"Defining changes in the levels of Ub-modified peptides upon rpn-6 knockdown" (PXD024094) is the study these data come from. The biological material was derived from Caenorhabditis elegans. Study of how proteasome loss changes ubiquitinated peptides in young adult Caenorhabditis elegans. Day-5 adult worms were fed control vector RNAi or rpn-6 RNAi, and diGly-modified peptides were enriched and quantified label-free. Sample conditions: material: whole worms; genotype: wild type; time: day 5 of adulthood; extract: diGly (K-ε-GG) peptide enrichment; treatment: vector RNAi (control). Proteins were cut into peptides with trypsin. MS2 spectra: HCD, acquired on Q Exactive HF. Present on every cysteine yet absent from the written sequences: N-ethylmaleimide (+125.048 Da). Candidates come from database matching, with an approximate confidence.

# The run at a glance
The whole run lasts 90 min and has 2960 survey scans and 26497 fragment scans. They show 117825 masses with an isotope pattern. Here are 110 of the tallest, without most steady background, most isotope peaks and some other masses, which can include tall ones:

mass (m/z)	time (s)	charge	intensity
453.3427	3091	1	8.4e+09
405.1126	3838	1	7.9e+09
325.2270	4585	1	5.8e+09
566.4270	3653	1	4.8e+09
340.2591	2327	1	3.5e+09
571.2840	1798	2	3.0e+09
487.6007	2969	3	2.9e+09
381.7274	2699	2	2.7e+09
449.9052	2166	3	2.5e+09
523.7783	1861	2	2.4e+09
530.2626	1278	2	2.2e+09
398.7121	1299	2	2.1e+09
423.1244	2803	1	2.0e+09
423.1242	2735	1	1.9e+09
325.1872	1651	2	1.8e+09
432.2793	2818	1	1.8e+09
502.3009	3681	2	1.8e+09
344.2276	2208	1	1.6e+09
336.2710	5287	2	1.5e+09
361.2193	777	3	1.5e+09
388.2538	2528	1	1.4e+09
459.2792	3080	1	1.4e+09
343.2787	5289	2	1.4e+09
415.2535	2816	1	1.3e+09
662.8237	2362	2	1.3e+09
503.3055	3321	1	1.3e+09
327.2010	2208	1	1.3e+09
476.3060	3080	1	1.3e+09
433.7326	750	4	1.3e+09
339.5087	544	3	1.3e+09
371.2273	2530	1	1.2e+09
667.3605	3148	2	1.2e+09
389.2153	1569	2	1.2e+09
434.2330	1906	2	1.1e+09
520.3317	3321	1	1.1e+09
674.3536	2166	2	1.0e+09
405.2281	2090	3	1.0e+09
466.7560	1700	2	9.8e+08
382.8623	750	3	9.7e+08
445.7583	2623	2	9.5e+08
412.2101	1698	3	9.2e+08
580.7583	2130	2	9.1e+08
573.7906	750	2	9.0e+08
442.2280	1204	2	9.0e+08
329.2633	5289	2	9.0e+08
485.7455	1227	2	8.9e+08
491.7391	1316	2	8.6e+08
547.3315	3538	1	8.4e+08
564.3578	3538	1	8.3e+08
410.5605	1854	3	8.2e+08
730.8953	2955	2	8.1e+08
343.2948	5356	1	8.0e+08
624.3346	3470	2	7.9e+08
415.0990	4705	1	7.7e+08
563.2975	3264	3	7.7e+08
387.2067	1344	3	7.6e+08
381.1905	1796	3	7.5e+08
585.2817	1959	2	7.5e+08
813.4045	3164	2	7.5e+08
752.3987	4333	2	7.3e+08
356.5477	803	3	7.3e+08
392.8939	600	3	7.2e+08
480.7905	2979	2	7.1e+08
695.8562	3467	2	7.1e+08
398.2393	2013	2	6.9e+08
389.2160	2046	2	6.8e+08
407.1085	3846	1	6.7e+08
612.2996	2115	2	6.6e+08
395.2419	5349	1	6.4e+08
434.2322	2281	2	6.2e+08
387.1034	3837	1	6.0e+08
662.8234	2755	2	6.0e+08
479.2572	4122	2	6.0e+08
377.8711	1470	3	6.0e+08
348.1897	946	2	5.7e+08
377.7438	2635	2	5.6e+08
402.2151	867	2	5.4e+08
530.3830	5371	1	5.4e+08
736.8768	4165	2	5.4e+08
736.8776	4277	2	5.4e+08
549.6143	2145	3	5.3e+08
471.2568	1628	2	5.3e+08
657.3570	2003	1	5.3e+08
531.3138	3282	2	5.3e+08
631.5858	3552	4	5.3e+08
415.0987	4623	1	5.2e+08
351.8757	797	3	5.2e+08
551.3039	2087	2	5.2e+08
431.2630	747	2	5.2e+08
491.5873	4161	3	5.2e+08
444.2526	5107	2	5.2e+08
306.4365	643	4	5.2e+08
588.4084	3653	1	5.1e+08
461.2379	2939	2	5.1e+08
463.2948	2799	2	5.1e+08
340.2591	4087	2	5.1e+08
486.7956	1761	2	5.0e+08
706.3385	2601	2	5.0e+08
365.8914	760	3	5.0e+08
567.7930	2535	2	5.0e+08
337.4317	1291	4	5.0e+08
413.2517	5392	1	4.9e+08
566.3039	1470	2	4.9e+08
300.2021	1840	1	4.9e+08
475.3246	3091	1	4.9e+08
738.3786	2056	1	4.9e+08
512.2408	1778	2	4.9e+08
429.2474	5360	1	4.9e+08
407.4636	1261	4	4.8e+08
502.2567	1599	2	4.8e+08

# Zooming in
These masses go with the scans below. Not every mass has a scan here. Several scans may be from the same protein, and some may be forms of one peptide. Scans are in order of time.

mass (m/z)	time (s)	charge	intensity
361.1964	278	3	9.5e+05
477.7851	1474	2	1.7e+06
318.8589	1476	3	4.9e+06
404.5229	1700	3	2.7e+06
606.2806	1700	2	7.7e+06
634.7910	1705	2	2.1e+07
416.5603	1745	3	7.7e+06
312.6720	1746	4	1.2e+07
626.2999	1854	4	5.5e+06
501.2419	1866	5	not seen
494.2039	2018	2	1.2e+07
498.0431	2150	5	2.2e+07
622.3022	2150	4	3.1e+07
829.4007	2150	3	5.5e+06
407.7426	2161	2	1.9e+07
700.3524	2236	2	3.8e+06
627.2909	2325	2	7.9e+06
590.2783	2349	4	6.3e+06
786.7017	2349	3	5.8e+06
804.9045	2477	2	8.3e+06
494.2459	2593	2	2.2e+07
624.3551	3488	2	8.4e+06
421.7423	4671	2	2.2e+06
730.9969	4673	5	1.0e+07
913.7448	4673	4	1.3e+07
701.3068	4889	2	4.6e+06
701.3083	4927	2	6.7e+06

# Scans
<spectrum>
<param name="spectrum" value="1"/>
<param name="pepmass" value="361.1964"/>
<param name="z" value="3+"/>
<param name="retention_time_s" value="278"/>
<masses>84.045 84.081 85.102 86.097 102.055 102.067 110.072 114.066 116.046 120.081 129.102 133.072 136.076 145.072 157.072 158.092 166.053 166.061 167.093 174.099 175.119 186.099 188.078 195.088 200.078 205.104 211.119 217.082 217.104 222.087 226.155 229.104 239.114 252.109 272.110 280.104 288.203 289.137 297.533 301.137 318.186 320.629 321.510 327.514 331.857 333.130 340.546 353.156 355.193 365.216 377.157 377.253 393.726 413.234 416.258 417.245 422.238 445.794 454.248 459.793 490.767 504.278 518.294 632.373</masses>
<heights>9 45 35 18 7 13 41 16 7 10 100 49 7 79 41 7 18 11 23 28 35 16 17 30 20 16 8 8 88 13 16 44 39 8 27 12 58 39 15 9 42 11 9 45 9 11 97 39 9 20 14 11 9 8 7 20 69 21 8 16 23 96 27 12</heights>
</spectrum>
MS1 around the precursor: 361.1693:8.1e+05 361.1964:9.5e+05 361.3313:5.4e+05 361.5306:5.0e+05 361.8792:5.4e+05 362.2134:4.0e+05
Putative peptide: THGGPKSEIR (99%)
Ion assignments:
175.119 → y1
288.203 → y2
417.245 → y3
504.278 → y4
632.373 → y5
365.216 → y6 2+
393.726 → y7 2+
422.238 → y8 2+
490.767 → y9 2+
327.514 → y9 3+
239.114 → b2
353.156 → b4
158.092 → y1-NH3
413.234 → y8-H2O 2+
211.119 → a2
355.193 → parent-H2O 3+
252.109 → internal-HGG
84.045 → imm E-H2O
84.081 → imm K-NH3
86.097 → imm L/I
102.055 → imm E
110.072 → imm H

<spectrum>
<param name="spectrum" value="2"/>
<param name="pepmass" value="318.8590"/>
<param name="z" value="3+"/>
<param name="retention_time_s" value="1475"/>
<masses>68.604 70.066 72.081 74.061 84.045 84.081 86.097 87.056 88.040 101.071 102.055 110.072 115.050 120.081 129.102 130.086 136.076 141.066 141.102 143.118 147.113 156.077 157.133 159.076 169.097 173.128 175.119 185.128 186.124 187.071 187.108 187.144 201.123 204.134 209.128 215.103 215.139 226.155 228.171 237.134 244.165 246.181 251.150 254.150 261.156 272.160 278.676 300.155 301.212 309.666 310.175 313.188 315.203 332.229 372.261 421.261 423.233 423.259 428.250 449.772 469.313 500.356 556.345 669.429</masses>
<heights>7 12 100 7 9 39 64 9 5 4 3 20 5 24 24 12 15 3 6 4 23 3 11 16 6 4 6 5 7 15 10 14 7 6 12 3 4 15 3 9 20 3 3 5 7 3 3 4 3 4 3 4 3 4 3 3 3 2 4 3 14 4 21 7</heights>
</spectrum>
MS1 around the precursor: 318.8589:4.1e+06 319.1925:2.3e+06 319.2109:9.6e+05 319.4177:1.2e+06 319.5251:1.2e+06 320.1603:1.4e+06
Putative peptide: VDALSPKPK (99%)
Ion assignments:
147.113 → y1
74.061 → y1 2+
244.165 → y2
372.261 → y3
469.313 → y4
556.345 → y5
278.676 → y5 2+
669.429 → y6
428.250 → y8 2+
215.103 → b2
129.102 → y1-H2O
130.086 → y1-NH3
226.155 → y2-H2O
187.108 → a2
157.133 → internal-AL-CO
159.076 → internal-DA-CO
173.128 → internal-LS-CO
185.128 → internal-AL
187.071 → internal-DA
201.123 → internal-LS
254.150 → internal-ALS-H2O
272.160 → internal-ALS
300.155 → internal-DAL
313.188 → internal-SPK
70.066 → imm P
72.081 → imm V
84.081 → imm K-NH3
86.097 → imm L/I
88.040 → imm D

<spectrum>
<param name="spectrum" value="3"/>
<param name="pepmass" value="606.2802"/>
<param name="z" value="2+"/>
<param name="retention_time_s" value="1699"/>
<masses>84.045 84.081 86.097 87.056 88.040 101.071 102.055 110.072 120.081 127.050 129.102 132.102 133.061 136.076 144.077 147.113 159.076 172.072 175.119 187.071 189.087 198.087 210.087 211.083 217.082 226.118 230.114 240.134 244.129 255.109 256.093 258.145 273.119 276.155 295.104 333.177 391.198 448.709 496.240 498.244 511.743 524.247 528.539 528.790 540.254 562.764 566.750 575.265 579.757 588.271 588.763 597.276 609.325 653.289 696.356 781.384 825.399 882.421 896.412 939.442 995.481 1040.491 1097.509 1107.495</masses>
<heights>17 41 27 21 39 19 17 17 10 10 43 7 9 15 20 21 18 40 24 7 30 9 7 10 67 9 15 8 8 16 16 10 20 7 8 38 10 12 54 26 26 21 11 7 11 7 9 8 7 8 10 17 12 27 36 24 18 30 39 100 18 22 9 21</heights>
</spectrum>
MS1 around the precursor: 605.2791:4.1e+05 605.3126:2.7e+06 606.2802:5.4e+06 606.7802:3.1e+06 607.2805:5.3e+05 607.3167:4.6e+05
Putative peptide: NGTGGESIYGEK (99%)
Ion assignments:
147.113 → y1
276.155 → y2
333.177 → y3
496.240 → y4
609.325 → y5
696.356 → y6
825.399 → y7
882.421 → y8
939.442 → y9
1040.491 → y10
1097.509 → y11
172.072 → b2
273.119 → b3
129.102 → y1-H2O
258.145 → y2-H2O
511.743 → y10-H2O 2+
540.254 → y11-H2O 2+
255.109 → b3-H2O
256.093 → b3-NH3
87.056 → a1
144.077 → a2
597.276 → parent-H2O 2+
159.076 → internal-GT
187.071 → internal-GE
189.087 → internal-ES-CO
217.082 → internal-ES
84.045 → imm E-H2O
84.081 → imm K-NH3
86.097 → imm L/I
102.055 → imm E
136.076 → imm Y

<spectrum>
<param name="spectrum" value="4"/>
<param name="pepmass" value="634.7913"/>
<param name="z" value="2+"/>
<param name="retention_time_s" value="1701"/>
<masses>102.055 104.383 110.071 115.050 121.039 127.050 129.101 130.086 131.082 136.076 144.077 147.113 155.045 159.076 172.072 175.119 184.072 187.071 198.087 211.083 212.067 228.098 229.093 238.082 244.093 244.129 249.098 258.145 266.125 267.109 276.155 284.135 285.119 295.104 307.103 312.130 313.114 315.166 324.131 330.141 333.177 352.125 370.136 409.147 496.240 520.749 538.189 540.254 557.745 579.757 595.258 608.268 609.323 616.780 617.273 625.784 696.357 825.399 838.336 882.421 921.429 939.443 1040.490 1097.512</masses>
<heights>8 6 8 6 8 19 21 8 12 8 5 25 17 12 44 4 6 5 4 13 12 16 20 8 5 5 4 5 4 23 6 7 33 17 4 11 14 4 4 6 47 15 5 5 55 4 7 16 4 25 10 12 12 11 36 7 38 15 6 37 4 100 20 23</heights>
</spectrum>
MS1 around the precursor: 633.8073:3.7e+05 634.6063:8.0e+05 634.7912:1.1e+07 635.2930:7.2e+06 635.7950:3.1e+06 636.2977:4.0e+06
Compared with scan 3, the neutral mass is about 57.02 Da heavier. Recurring here: that scan's y4, y5, y6, y7, y8, y9, y10 and y11. Moved by the same mass: that scan's b2 to 229.093 (b3 here), b3 to 330.141 (b4 here).
Putative peptide: GNGTGGESIYGEK (99%)
Ion assignments:
147.113 → y1
276.155 → y2
333.177 → y3
496.240 → y4
609.323 → y5
696.357 → y6
825.399 → y7
882.421 → y8
939.443 → y9
1040.490 → y10
520.749 → y10 2+
1097.512 → y11
172.072 → b2
229.093 → b3
330.141 → b4
129.101 → y1-H2O
130.086 → y1-NH3
258.145 → y2-H2O
315.166 → y3-H2O
921.429 → y9-H2O
540.254 → y11-H2O 2+
155.045 → b2-NH3
211.083 → b3-H2O
212.067 → b3-NH3
312.130 → b4-H2O
313.114 → b4-NH3
370.136 → b5-NH3
144.077 → a2
625.784 → parent-H2O 2+
115.050 → internal-GG
131.082 → internal-GT-CO
159.076 → internal-GT
187.071 → internal-GE
244.093 → internal-GGE
102.055 → imm E
136.076 → imm Y

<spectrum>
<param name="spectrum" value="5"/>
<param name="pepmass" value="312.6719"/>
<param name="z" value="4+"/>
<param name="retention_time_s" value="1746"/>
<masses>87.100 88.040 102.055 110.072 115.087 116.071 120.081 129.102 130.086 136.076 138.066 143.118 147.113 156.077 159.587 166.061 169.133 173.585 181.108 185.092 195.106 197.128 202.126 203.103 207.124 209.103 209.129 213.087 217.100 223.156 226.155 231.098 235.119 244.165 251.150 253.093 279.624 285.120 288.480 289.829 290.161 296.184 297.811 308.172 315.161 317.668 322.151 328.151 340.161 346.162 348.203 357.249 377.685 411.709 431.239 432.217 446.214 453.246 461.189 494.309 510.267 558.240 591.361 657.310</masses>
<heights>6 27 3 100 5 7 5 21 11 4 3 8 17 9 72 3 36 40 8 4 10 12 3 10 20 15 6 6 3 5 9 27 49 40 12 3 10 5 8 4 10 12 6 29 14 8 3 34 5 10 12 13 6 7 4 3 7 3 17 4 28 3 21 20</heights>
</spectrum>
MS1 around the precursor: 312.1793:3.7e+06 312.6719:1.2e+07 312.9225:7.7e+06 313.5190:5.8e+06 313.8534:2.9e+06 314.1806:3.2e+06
Putative peptide: HAHDPVPHLPK (99%)
Ion assignments:
147.113 → y1
244.165 → y2
357.249 → y3
494.309 → y4
591.361 → y5
296.184 → y5 2+
209.103 → b2
346.162 → b3
173.585 → b3 2+
461.189 → b4
231.098 → b4 2+
558.240 → b5
279.624 → b5 2+
657.310 → b6
377.685 → b7 2+
446.214 → b8 2+
297.811 → b8 3+
129.102 → y1-H2O
130.086 → y1-NH3
226.155 → y2-H2O
328.151 → b3-H2O
181.108 → a2
308.172 → parent-H2O 4+
169.133 → internal-PV-CO
185.092 → internal-DP-CO
197.128 → internal-PV
207.124 → internal-PH-CO
213.087 → internal-DP
223.156 → internal-HL-CO
235.119 → internal-PH
251.150 → internal-HL
253.093 → internal-HD
348.203 → internal-PHL
431.239 → internal-PVPH
88.040 → imm D
110.072 → imm H

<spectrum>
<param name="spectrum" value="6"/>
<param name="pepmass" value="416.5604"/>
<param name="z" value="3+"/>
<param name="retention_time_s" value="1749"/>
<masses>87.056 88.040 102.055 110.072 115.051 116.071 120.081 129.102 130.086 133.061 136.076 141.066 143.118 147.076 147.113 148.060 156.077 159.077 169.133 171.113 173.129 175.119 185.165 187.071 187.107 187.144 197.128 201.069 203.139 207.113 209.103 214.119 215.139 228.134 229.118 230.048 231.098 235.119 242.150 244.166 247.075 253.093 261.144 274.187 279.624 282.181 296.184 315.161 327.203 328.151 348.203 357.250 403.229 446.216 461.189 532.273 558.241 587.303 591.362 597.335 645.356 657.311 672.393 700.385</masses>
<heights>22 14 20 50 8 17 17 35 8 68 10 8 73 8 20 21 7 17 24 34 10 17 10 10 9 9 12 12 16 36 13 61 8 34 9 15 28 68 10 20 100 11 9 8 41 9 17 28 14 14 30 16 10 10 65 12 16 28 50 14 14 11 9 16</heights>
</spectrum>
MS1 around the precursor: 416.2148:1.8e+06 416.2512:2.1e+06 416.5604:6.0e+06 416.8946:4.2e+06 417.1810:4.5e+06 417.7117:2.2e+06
The same neutral mass as scan 5, at another charge and at about the same time. The peaks in common include that scan's b5 2+, b6, b8 2+, y1, y2, y3, y5 and y5 2+.
Putative peptide: HAHDPVPHLPK (99%)
Ion assignments:
147.113 → y1
244.166 → y2
357.250 → y3
591.362 → y5
296.184 → y5 2+
209.103 → b2
461.189 → b4
231.098 → b4 2+
558.241 → b5
279.624 → b5 2+
657.311 → b6
446.216 → b8 2+
129.102 → y1-H2O
130.086 → y1-NH3
328.151 → b3-H2O
348.203 → internal-PHL
88.040 → imm D
110.072 → imm H

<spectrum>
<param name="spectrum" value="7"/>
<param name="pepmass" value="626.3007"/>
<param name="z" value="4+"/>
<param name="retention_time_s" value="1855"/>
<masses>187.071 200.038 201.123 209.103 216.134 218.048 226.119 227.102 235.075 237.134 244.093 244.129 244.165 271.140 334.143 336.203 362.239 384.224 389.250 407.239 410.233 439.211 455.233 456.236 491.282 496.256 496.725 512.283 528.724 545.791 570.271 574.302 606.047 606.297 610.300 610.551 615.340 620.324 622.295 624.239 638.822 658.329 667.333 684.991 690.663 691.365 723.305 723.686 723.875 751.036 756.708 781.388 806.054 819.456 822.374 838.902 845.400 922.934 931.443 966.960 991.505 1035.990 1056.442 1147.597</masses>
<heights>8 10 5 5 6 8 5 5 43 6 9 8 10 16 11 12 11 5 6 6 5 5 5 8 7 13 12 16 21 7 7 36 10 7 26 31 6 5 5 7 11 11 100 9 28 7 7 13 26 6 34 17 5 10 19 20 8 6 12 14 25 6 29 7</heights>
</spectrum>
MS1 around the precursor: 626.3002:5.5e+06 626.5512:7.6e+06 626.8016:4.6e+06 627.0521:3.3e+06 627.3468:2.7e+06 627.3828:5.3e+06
Putative peptide: SM[+15.9949]VVHAGQDDLGEGVGDKAEESKK (99%)
Ion assignments:
362.239 → y3
491.282 → y4
620.324 → y5
691.365 → y6
819.456 → y7
410.233 → y7 2+
991.505 → y9
496.256 → y9 2+
545.791 → y10 2+
1147.597 → y11
574.302 → y11 2+
638.822 → y12 2+
667.333 → y13 2+
723.875 → y14 2+
781.388 → y15 2+
838.902 → y16 2+
931.443 → y18 2+
966.960 → y19 2+
690.663 → y20 3+
723.686 → y21 3+
756.708 → y22 3+
235.075 → b2
334.143 → b3
570.271 → b5
1056.442 → b10
528.724 → b10 2+
658.329 → y13-H2O 2+
922.934 → y18-NH3 2+
610.300 → parent-CH4SO 4+
187.071 → internal-GE
209.103 → internal-HA
216.134 → internal-SK
237.134 → internal-VH
244.093 → internal-QD
244.129 → internal-DK
336.203 → internal-VVH
407.239 → internal-VVHA
610.551 → parent-CH4SO 4+ M+1

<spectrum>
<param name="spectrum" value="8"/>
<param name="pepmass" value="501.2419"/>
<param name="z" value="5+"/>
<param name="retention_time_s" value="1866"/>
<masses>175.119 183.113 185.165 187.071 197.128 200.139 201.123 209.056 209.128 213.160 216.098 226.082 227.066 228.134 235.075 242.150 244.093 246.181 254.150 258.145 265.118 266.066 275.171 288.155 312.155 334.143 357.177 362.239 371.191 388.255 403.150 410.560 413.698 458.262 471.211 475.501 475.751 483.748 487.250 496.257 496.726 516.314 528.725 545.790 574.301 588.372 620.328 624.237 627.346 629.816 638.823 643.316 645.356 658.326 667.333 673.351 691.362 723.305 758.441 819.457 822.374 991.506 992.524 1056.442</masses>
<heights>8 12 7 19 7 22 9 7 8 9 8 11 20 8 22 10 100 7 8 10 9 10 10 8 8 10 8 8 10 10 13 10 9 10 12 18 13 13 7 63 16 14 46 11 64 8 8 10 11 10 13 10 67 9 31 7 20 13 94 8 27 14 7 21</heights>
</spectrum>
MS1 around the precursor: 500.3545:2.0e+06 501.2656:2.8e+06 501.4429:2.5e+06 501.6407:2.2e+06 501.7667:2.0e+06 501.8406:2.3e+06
Same neutral mass as scan 7, in a different charge state and at about the same time. Recurring here: scan 7's y6, y7, y9, y9 2+, y10 2+, y11 2+, y12 2+ and y13 2+.
Putative peptide: SM[+15.9949]VVHAGQDDLGEGVGDKAEESKK (99%)
Ion assignments:
362.239 → y3
620.328 → y5
691.362 → y6
819.457 → y7
991.506 → y9
496.257 → y9 2+
545.790 → y10 2+
574.301 → y11 2+
638.823 → y12 2+
667.333 → y13 2+
235.075 → b2
334.143 → b3
413.698 → b8 2+
471.211 → b9 2+
1056.442 → b10
528.725 → b10 2+
673.351 → y6-H2O
487.250 → y9-H2O 2+
629.816 → y12-H2O 2+
658.326 → y13-H2O 2+
312.155 → b6-H2O 2+
226.082 → internal-GEG-H2O
244.093 → internal-GEG
357.177 → internal-LGEG

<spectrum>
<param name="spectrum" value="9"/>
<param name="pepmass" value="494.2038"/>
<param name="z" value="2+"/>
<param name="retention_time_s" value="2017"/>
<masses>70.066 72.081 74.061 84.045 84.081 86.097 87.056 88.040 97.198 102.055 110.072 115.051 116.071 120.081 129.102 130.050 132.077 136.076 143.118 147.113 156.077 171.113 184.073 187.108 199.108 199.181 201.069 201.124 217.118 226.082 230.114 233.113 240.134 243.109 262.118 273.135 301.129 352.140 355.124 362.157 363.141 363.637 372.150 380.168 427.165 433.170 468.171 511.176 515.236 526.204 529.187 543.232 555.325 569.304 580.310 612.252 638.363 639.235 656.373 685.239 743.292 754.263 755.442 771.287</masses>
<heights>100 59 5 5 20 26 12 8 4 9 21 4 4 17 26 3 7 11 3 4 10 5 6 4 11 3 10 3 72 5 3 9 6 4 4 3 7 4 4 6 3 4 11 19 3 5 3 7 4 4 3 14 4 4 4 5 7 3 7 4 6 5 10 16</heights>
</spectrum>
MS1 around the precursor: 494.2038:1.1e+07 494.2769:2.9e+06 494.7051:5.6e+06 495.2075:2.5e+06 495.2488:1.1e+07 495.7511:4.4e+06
Putative peptide: NQHYCPT (90%)
Ion assignments:
217.118 → y2
243.109 → b2
380.168 → b3
543.232 → b4
771.287 → b5
102.055 → y1-H2O
199.108 → y2-H2O
427.165 → y3-H2O
226.082 → b2-NH3
362.157 → b3-H2O
363.141 → b3-NH3
526.204 → b4-NH3
754.263 → b5-NH3
87.056 → a1
515.236 → a4
743.292 → a5
273.135 → internal-HY-CO
301.129 → internal-HY
529.187 → internal-HYC
70.066 → imm P
74.061 → imm T
84.045 → imm Q-NH3
110.072 → imm H
136.076 → imm Y

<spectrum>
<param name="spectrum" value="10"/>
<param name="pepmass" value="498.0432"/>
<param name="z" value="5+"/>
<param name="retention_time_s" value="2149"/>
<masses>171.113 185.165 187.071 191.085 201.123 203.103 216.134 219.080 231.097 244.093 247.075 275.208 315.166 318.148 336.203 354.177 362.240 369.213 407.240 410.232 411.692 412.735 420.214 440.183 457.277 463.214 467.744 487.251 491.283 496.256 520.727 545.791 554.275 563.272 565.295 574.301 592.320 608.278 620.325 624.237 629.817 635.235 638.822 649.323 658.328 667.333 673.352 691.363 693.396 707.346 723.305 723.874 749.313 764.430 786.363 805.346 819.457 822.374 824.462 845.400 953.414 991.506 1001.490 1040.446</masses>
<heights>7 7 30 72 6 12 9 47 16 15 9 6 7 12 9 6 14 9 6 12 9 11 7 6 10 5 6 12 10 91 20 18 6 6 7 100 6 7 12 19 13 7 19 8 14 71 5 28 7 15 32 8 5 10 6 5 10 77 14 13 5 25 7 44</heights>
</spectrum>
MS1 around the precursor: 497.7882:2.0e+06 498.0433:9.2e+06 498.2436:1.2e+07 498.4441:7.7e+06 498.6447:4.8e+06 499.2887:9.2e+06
Against scan 8, the neutral mass is about 15.99 Da lighter. Recurring here: that scan's y6, y7, y9, y9 2+, y10 2+, y11 2+, y12 2+ and y13 2+. Moved by the same mass, divided by the ion's charge: that scan's b2 to 219.080, b3 to 318.148, b9 2+ to 463.214, b10 to 1040.446, b10 2+ to 520.727.
Putative peptide: SMVVHAGQDDLGEGVGDKAEESKK (99%)
Ion assignments:
275.208 → y2
362.240 → y3
491.283 → y4
620.325 → y5
691.363 → y6
819.457 → y7
410.232 → y7 2+
467.744 → y8 2+
991.506 → y9
496.256 → y9 2+
545.791 → y10 2+
574.301 → y11 2+
638.822 → y12 2+
667.333 → y13 2+
723.874 → y14 2+
219.080 → b2
318.148 → b3
554.275 → b5
463.214 → b9 2+
1040.446 → b10
520.727 → b10 2+
673.352 → y6-H2O
487.251 → y9-H2O 2+
565.295 → y11-H2O 2+
629.817 → y12-H2O 2+
658.328 → y13-H2O 2+
191.085 → a2
171.113 → internal-LG
187.071 → internal-GE
216.134 → internal-SK
244.093 → internal-QD
315.166 → internal-DKA
336.203 → internal-VVH
407.240 → internal-VVHA

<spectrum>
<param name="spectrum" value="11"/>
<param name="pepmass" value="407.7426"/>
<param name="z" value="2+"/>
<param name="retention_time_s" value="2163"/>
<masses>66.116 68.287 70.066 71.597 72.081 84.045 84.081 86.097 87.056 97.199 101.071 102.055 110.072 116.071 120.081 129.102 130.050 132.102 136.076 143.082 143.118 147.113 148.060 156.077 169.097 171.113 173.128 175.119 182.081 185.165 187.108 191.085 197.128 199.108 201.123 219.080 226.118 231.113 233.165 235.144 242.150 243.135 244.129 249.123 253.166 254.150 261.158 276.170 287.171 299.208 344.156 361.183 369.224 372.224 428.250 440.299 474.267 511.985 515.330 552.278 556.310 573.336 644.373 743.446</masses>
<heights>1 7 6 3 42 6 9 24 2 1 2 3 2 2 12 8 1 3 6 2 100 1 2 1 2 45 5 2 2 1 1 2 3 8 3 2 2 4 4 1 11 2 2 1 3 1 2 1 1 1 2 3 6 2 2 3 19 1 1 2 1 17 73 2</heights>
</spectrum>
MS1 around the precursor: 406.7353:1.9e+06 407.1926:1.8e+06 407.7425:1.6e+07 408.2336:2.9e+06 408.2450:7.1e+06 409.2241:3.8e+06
Putative peptide: AVAVLRGE (99%)
Ion assignments:
148.060 → y1
361.183 → y3
474.267 → y4
573.336 → y5
287.171 → y5 2+
644.373 → y6
743.446 → y7
372.224 → y7 2+
171.113 → b2
242.150 → b3
130.050 → y1-H2O
344.156 → y3-NH3
556.310 → y5-NH3
143.118 → a2
440.299 → internal-AVLR
72.081 → imm V
84.045 → imm E-H2O
86.097 → imm L/I
102.055 → imm E

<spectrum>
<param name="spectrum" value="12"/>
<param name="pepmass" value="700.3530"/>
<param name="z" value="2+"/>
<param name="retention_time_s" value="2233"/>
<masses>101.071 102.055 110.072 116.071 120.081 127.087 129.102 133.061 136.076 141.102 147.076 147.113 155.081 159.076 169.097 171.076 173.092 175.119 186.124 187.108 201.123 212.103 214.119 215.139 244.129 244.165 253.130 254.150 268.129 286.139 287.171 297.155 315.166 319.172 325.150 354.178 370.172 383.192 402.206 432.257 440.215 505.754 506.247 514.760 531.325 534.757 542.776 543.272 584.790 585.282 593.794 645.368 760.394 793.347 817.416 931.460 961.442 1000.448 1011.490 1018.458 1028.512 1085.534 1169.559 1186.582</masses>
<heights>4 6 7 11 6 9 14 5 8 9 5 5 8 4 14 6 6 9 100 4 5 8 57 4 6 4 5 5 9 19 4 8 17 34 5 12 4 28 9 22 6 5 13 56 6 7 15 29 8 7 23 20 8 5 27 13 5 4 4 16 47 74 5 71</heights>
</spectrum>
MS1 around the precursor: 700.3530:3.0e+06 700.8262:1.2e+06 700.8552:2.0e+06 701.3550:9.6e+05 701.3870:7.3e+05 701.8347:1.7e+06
Putative peptide: NVTGPNGDNVIGSR (99%)
Ion assignments:
175.119 → y1
319.172 → y3
432.257 → y4
531.325 → y5
645.368 → y6
760.394 → y7
817.416 → y8
931.460 → y9
1028.512 → y10
514.760 → y10 2+
1085.534 → y11
543.272 → y11 2+
1186.582 → y12
593.794 → y12 2+
214.119 → b2
315.166 → b3
1011.490 → y10-NH3
505.754 → y10-H2O 2+
506.247 → y10-NH3 2+
534.757 → y11-NH3 2+
1169.559 → y12-NH3
584.790 → y12-H2O 2+
585.282 → y12-NH3 2+
297.155 → b3-H2O
354.178 → b4-H2O
186.124 → a2
287.171 → a3
127.087 → internal-GP-CO
155.081 → internal-GP
159.076 → internal-TG
201.123 → internal-VT
212.103 → internal-PN
370.172 → internal-TGPN

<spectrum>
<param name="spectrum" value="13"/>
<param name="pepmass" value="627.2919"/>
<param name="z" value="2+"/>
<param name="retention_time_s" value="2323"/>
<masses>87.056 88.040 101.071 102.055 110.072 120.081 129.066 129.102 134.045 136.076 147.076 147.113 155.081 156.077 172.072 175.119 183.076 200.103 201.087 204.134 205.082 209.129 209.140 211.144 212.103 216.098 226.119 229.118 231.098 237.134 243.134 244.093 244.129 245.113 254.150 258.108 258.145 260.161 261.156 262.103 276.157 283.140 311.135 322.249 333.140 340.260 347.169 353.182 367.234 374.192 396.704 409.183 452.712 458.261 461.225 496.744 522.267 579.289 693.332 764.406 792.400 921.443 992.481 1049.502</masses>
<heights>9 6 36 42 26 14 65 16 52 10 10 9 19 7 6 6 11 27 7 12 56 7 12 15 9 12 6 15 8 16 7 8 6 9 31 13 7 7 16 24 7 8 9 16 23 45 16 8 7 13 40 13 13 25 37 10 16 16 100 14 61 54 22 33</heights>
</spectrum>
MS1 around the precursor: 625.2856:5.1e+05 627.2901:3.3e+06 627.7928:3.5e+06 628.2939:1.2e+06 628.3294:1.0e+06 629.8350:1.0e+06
Putative peptide: HVGDLGNVEAGAD (99%)
Ion assignments:
134.045 → y1
205.082 → y2
262.103 → y3
333.140 → y4
237.134 → b2
409.183 → b4
522.267 → b5
579.289 → b6
693.332 → b7
347.169 → b7 2+
792.400 → b8
396.704 → b8 2+
921.443 → b9
461.225 → b9 2+
992.481 → b10
496.744 → b10 2+
1049.502 → b11
244.093 → y3-H2O
452.712 → b9-NH3 2+
209.140 → a2
764.406 → a8
101.071 → internal-AG-CO
129.066 → internal-AG
172.072 → internal-GN
183.076 → internal-EA-H2O
200.103 → internal-AGA
201.087 → internal-EA
229.118 → internal-DL
258.108 → internal-EAG
87.056 → imm N
88.040 → imm D
102.055 → imm E
110.072 → imm H

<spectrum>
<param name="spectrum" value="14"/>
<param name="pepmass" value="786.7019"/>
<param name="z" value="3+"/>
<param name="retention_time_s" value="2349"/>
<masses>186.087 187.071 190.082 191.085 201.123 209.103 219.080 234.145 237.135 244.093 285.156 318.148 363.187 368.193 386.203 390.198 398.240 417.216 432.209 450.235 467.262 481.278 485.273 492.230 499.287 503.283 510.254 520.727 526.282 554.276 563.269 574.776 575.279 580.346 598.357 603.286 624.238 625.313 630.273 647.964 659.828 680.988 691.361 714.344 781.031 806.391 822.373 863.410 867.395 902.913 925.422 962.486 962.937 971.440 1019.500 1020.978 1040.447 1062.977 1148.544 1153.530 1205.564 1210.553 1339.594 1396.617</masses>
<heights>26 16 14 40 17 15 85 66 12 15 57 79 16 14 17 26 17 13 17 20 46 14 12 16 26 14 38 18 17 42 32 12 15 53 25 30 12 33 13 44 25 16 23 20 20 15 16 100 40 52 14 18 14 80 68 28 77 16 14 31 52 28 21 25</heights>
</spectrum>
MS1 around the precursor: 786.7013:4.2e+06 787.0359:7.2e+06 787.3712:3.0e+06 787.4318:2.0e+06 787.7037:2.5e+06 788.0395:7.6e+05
Against scan 10, the neutral mass is about 128.10 Da lighter. Shared peaks include that scan's b2, b3, b5, b10 and b10 2+. Shifted by that mass: that scan's y3 to 234.145 (y2 here), y4 to 363.187 (y3 here), y5 to 492.230 (y4 here), y6 to 563.269 (y5 here), y7 to 691.361 (y6 here).
Putative peptide: SMVVHAGQDDLGEGVGDKAEESK (99%)
Ion assignments:
234.145 → y2
363.187 → y3
492.230 → y4
563.269 → y5
691.361 → y6
806.391 → y7
863.410 → y8
432.209 → y8 2+
962.486 → y9
1019.500 → y10
510.254 → y10 2+
1148.544 → y11
574.776 → y11 2+
1205.564 → y12
603.286 → y12 2+
659.828 → y13 2+
867.395 → y17 2+
902.913 → y18 2+
971.440 → y19 2+
1020.978 → y20 2+
680.988 → y20 3+
219.080 → b2
318.148 → b3
417.216 → b4
554.276 → b5
625.313 → b6
925.422 → b9
1040.447 → b10
520.727 → b10 2+
1153.530 → b11
1210.553 → b12
1339.594 → b13
1396.617 → b14
1062.977 → b21 2+
962.937 → y19-NH3 2+
191.085 → a2
526.282 → a5
781.031 → parent-NH3 3+
186.087 → internal-GQ
187.071 → internal-GE
209.103 → internal-HA
237.135 → internal-VH
244.093 → internal-QD
575.279 → y11 2+ M+1

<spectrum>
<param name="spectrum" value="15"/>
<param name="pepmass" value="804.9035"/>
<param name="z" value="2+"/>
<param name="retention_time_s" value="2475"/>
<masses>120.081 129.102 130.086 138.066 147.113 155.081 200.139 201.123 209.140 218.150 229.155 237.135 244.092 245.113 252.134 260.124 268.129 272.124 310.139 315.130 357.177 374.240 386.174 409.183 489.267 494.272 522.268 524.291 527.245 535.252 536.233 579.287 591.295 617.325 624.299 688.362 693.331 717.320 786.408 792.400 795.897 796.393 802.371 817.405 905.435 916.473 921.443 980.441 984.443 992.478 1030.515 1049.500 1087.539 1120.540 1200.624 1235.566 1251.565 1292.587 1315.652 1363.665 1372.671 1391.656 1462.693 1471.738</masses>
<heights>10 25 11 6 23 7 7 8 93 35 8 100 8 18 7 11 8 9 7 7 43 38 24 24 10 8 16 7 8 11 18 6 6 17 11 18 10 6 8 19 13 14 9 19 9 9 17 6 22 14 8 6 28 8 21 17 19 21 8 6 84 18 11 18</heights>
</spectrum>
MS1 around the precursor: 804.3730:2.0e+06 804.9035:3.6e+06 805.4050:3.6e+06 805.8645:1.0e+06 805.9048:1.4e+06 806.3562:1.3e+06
Against scan 13, this peptide measures about 355.22 Da heavier. The peaks in common include scan 13's b4, b5, b6, b7, b8, b9, b10 and b11. Moved by the same mass: that scan's y1 to 489.267 (y5 here), y3 to 617.325 (y7 here), y4 to 688.362 (y8 here).
Putative peptide: HVGDLGNVEAGADGVAK (99%)
Ion assignments:
147.113 → y1
218.150 → y2
374.240 → y4
489.267 → y5
617.325 → y7
688.362 → y8
817.405 → y9
916.473 → y10
1030.515 → y11
1087.539 → y12
1200.624 → y13
1315.652 → y14
1372.671 → y15
1471.738 → y16
237.135 → b2
409.183 → b4
522.268 → b5
579.287 → b6
693.331 → b7
792.400 → b8
921.443 → b9
992.478 → b10
1049.500 → b11
1120.540 → b12
1235.566 → b13
1292.587 → b14
1391.656 → b15
1462.693 → b16
129.102 → y1-H2O
130.086 → y1-NH3
200.139 → y2-H2O
201.123 → y2-NH3
209.140 → a2
494.272 → a5
1363.665 → a15
795.897 → parent-H2O 2+
796.393 → parent-NH3 2+
244.092 → internal-GAD
272.124 → internal-VGD
315.130 → internal-AGAD
357.177 → internal-VEAG

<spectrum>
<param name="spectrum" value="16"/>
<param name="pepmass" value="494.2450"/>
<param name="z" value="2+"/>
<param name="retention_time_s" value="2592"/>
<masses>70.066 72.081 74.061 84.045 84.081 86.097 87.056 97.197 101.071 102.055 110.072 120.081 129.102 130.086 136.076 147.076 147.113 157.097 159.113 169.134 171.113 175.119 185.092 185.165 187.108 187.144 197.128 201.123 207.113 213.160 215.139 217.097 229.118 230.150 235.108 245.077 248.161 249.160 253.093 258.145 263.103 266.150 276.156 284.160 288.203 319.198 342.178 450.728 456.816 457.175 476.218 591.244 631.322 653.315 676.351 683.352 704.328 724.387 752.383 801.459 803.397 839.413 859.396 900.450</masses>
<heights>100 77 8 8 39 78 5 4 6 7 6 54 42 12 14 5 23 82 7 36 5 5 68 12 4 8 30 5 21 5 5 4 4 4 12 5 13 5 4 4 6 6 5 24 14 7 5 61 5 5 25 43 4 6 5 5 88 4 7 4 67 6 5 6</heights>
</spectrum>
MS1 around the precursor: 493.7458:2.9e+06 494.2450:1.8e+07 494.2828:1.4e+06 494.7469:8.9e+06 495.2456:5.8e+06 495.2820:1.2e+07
Putative peptide: SPVIDCTK (99%)
Ion assignments:
147.113 → y1
248.161 → y2
476.218 → y3
591.244 → y4
704.328 → y5
803.397 → y6
900.450 → y7
450.728 → y7 2+
185.092 → b2
284.160 → b3
129.102 → y1-H2O
130.086 → y1-NH3
230.150 → y2-H2O
266.150 → b3-H2O
157.097 → a2
169.134 → internal-PV-CO
185.165 → internal-VI-CO
197.128 → internal-PV
201.123 → internal-ID-CO
213.160 → internal-VI
229.118 → internal-ID
457.175 → internal-IDC
70.066 → imm P
72.081 → imm V
74.061 → imm T
84.081 → imm K-NH3
86.097 → imm L/I

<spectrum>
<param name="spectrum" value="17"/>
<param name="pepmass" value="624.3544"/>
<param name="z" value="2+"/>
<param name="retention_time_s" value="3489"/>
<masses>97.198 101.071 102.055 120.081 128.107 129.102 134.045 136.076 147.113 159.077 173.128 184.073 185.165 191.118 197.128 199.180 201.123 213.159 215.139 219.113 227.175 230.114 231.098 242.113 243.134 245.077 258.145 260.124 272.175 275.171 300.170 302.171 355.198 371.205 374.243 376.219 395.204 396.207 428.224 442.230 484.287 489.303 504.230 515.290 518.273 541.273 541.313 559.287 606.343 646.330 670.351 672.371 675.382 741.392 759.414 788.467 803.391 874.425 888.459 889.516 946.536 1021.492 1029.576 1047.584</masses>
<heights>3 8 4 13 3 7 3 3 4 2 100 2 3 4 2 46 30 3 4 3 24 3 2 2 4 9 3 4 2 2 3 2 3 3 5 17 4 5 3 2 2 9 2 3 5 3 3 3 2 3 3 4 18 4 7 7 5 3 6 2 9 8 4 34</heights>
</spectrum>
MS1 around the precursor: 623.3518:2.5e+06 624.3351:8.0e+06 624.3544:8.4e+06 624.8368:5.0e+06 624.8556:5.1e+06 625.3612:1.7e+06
Putative peptide: TVTGTIWITQK (99%)
Ion assignments:
147.113 → y1
275.171 → y2
376.219 → y3
489.303 → y4
675.382 → y5
788.467 → y6
889.516 → y7
946.536 → y8
1047.584 → y9
201.123 → b2
302.171 → b3
129.102 → y1-H2O
258.145 → y2-NH3
1029.576 → y9-H2O
515.290 → y9-H2O 2+
442.230 → b5-H2O
741.392 → b7-H2O
173.128 → a2
159.077 → internal-TG
197.128 → internal-TI-H2O
215.139 → internal-TI
230.114 → internal-TQ
242.113 → internal-TGT-H2O
260.124 → internal-TGT
272.175 → internal-IW-CO
300.170 → internal-IW
101.071 → imm Q

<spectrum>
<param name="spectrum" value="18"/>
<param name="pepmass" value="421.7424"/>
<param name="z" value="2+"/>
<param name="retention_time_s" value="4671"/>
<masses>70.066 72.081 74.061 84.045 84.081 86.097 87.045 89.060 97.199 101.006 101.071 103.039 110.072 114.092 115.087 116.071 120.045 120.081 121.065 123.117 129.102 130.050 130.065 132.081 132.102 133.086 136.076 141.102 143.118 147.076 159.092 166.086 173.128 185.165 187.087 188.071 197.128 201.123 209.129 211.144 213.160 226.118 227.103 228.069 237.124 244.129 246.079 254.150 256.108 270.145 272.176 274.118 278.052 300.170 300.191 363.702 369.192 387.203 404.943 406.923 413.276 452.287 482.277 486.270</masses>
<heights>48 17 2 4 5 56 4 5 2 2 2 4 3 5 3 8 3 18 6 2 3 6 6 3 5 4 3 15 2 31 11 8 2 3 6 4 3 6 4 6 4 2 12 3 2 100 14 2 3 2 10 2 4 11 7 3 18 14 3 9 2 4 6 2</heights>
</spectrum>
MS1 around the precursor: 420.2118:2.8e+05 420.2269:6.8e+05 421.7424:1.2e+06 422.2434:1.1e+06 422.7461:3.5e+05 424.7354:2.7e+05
Putative peptide: LWSLVPQ (80%)
Ion assignments:
147.076 → y1
244.129 → y2
300.170 → b2
387.203 → b3
130.050 → y1-NH3
226.118 → y2-H2O
227.103 → y2-NH3
369.192 → b3-H2O
482.277 → b4-H2O
272.176 → a2
173.128 → internal-SL-CO
185.165 → internal-LV-CO
197.128 → internal-VP
201.123 → internal-SL
213.160 → internal-LV
256.108 → internal-WS-H2O
274.118 → internal-WS
300.191 → internal-SLV
486.270 → internal-WSLV
70.066 → imm P
72.081 → imm V
84.045 → imm Q-NH3
86.097 → imm L/I
101.071 → imm Q
159.092 → imm W

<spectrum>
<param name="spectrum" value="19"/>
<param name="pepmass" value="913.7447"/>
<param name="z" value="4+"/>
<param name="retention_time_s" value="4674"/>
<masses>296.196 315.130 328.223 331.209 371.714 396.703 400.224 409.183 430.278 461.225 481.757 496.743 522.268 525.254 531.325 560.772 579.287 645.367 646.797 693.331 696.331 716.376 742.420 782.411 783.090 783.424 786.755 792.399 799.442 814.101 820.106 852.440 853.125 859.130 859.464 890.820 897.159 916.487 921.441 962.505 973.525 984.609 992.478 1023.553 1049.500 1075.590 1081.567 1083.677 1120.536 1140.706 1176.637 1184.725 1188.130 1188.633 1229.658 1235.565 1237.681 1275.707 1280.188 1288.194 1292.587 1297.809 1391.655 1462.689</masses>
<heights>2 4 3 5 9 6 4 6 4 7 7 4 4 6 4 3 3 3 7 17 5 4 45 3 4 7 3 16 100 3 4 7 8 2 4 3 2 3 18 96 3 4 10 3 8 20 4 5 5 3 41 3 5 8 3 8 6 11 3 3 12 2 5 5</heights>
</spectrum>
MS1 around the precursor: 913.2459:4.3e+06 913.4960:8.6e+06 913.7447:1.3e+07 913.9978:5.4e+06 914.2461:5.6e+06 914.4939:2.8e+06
Putative peptide: HVGDLGNVEAGADGVAKIKLTDTLVTLYGPNTVVGR isolated at M+2 (99%)
Ion assignments:
331.209 → y3
430.278 → y4
531.325 → y5
645.367 → y6
742.420 → y7
371.714 → y7 2+
799.442 → y8
400.224 → y8 2+
962.505 → y9
481.757 → y9 2+
1075.590 → y10
1176.637 → y11
1275.707 → y12
409.183 → b4
522.268 → b5
579.287 → b6
693.331 → b7
792.399 → b8
396.703 → b8 2+
921.441 → b9
461.225 → b9 2+
992.478 → b10
496.743 → b10 2+
1049.500 → b11
525.254 → b11 2+
1120.536 → b12
560.772 → b12 2+
1235.565 → b13
1292.587 → b14
646.797 → b14 2+
1391.655 → b15
696.331 → b15 2+
1462.689 → b16
852.440 → b18 2+
916.487 → b19 2+
1023.553 → b21 2+
1188.130 → b24 2+
1288.194 → b26 2+
859.130 → b26 3+
782.411 → y8-NH3
315.130 → internal-AGAD
859.464 → b26 3+ M+1
1188.633 → b24 2+ M+1

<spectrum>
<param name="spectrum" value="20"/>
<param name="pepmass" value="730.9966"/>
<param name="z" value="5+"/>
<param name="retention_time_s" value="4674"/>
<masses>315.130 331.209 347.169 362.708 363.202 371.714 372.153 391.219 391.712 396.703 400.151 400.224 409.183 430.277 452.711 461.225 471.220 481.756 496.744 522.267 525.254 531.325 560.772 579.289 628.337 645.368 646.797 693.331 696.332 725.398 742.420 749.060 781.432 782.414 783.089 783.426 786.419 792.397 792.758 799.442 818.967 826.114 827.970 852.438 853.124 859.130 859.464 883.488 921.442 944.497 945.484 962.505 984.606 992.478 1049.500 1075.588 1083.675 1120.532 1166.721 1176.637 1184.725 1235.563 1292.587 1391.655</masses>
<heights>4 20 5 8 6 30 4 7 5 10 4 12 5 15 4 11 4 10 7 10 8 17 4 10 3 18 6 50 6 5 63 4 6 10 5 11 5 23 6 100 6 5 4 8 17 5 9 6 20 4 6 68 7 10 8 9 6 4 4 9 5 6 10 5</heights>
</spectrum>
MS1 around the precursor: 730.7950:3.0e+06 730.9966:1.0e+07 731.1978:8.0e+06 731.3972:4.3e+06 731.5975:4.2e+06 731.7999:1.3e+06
Putative peptide: HVGDLGNVEAGADGVAKIKLTDTLVTLYGPNTVVGR isolated at M+1 (99%)
Ion assignments:
331.209 → y3
430.277 → y4
531.325 → y5
645.368 → y6
742.420 → y7
371.714 → y7 2+
799.442 → y8
400.224 → y8 2+
962.505 → y9
481.756 → y9 2+
1075.588 → y10
1176.637 → y11
409.183 → b4
522.267 → b5
579.289 → b6
693.331 → b7
347.169 → b7 2+
792.397 → b8
396.703 → b8 2+
921.442 → b9
461.225 → b9 2+
992.478 → b10
496.744 → b10 2+
1049.500 → b11
525.254 → b11 2+
1120.532 → b12
560.772 → b12 2+
1235.563 → b13
1292.587 → b14
646.797 → b14 2+
1391.655 → b15
696.332 → b15 2+
852.438 → b18 2+
859.130 → b26 3+
628.337 → y6-NH3
725.398 → y7-NH3
362.708 → y7-H2O 2+
363.202 → y7-NH3 2+
781.432 → y8-H2O
782.414 → y8-NH3
391.219 → y8-H2O 2+
391.712 → y8-NH3 2+
944.497 → y9-H2O
945.484 → y9-NH3
452.711 → b9-NH3 2+
315.130 → internal-AGAD
859.464 → b26 3+ M+1

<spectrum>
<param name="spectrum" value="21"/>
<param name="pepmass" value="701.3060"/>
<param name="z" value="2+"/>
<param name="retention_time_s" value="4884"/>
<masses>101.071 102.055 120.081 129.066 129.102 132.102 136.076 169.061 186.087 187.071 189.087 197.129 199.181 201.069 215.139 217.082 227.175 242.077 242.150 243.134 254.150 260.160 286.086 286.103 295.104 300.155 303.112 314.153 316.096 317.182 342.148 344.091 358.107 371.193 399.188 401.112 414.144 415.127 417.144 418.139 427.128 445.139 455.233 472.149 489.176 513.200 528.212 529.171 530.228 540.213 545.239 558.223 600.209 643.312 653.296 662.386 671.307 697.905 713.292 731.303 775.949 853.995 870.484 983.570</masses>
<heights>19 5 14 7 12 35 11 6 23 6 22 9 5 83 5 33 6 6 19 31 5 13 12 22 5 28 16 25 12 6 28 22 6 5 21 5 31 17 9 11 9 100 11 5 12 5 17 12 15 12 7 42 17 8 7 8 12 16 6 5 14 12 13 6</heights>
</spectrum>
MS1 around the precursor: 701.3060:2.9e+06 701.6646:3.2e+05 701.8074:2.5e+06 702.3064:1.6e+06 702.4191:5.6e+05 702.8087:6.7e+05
Putative peptide: SECLIADCGQL (99%)
Ion assignments:
132.102 → y1
260.160 → y2
317.182 → y3
545.239 → y4
731.303 → y6
217.082 → b2
445.139 → b3
558.223 → b4
671.307 → b5
242.150 → y2-H2O
243.134 → y2-NH3
300.155 → y3-NH3
528.212 → y4-NH3
713.292 → y6-H2O
427.128 → b3-H2O
540.213 → b4-H2O
653.296 → b5-H2O
189.087 → a2
417.144 → a3
530.228 → a4
643.312 → a5
401.112 → internal-DCG
414.144 → internal-CGQ
415.127 → internal-ADC
455.233 → internal-CLI
472.149 → internal-ADCG
529.171 → internal-DCGQ
101.071 → imm Q
102.055 → imm E

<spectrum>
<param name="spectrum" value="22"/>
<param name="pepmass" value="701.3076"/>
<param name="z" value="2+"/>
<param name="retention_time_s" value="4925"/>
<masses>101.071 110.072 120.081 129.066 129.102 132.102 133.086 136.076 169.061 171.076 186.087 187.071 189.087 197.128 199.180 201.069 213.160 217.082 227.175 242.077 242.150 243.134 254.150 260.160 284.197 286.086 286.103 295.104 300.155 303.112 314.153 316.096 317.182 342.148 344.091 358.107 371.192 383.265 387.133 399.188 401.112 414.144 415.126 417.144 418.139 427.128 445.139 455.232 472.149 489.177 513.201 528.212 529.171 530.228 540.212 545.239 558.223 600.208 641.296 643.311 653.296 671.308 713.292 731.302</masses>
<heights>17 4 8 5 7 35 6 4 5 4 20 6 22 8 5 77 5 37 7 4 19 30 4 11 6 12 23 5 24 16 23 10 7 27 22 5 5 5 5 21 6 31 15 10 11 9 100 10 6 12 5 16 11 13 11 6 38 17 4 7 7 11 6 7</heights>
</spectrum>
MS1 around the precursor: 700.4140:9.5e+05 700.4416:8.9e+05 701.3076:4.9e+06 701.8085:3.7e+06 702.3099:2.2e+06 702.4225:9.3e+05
Same precursor as scan 21. The peaks in common include that scan's b3, b4, b5, y1, y2, y3, y4 and y6.
Putative peptide: SECLIADCGQL (99%)
Ion assignments:
132.102 → y1
260.160 → y2
317.182 → y3
545.239 → y4
731.302 → y6
217.082 → b2
445.139 → b3
558.223 → b4
671.308 → b5
242.150 → y2-H2O
243.134 → y2-NH3
300.155 → y3-NH3
528.212 → y4-NH3
713.292 → y6-H2O
427.128 → b3-H2O
540.212 → b4-H2O
653.296 → b5-H2O
189.087 → a2
417.144 → a3
530.228 → a4
643.311 → a5
186.087 → internal-GQ
187.071 → internal-AD
199.180 → internal-LI-CO
227.175 → internal-LI
286.086 → internal-CG
314.153 → internal-CL-CO
316.096 → internal-DC-CO
342.148 → internal-CL
344.091 → internal-DC
358.107 → internal-EC
401.112 → internal-DCG
414.144 → internal-CGQ
415.126 → internal-ADC
455.232 → internal-CLI
472.149 → internal-ADCG
529.171 → internal-DCGQ
101.071 → imm Q

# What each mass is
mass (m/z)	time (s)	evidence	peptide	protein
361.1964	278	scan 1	THGGPKSEIR	sod-1
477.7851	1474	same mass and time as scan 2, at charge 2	VDALSPKPK	far-3
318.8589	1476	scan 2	VDALSPKPK	far-3
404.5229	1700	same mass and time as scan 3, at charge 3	NGTGGESIYGEK	cyn-7 (or a close relative)
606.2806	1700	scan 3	NGTGGESIYGEK	cyn-7 (or a close relative)
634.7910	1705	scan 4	GNGTGGESIYGEK	cyn-7 (or a close relative)
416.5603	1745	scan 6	HAHDPVPHLPK	Fungal lipase-type domain-containing protein (H2KZV5)
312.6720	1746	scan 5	HAHDPVPHLPK	Fungal lipase-type domain-containing protein (H2KZV5)
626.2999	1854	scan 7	SM[+15.9949]VVHAGQDDLGEGVGDKAEESKK	sod-1
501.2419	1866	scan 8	SM[+15.9949]VVHAGQDDLGEGVGDKAEESKK	sod-1
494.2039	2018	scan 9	NQHYCPT	rpl-27a
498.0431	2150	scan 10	SMVVHAGQDDLGEGVGDKAEESKK	sod-1
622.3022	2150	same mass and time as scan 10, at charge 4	SMVVHAGQDDLGEGVGDKAEESKK	sod-1
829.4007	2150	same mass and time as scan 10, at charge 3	SMVVHAGQDDLGEGVGDKAEESKK	sod-1
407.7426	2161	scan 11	AVAVLRGE	sod-1
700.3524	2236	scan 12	NVTGPNGDNVIGSR	cey-2
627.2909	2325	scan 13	HVGDLGNVEAGAD	sod-1
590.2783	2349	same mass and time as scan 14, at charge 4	SMVVHAGQDDLGEGVGDKAEESK	sod-1
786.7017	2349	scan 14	SMVVHAGQDDLGEGVGDKAEESK	sod-1
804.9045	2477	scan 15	HVGDLGNVEAGADGVAK	sod-1
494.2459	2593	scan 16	SPVIDCTK	rpl-27a
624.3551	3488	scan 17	TVTGTIWITQK	sod-1
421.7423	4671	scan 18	LWSLVPQ (uncertain)	rpl-27a, if the peptide is right
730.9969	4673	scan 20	HVGDLGNVEAGADGVAKIKLTDTLVTLYGPNTVVGR isolated at M+1	sod-1
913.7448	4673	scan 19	HVGDLGNVEAGADGVAKIKLTDTLVTLYGPNTVVGR isolated at M+2	sod-1
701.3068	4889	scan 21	SECLIADCGQL	cyn-7
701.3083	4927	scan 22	SECLIADCGQL	cyn-7

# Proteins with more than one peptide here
- Scans 1, 7, 8, 10, 11, 13, 14, 15, 17, 19 and 20: 8 peptides of Superoxide dismutase [Cu-Zn] (sod-1, P34697). These scans cover residues 27-45 and 92-161 of its 180 residues.
- Scans 3, 4, 21 and 22: 3 peptides of Peptidyl-prolyl cis-trans isomerase 7 (cyn-7, P52015). These scans cover residues 77-89 and 161-171 of its 171 residues. 2 of the peptides could also come from a close relative.
- Scans 9 and 16: 2 peptides of Large ribosomal subunit protein uL15 (rpl-27a, Q9BKU5). These scans cover residues 66-72 and 95-102 of its 145 residues. Scan 18 may belong here too.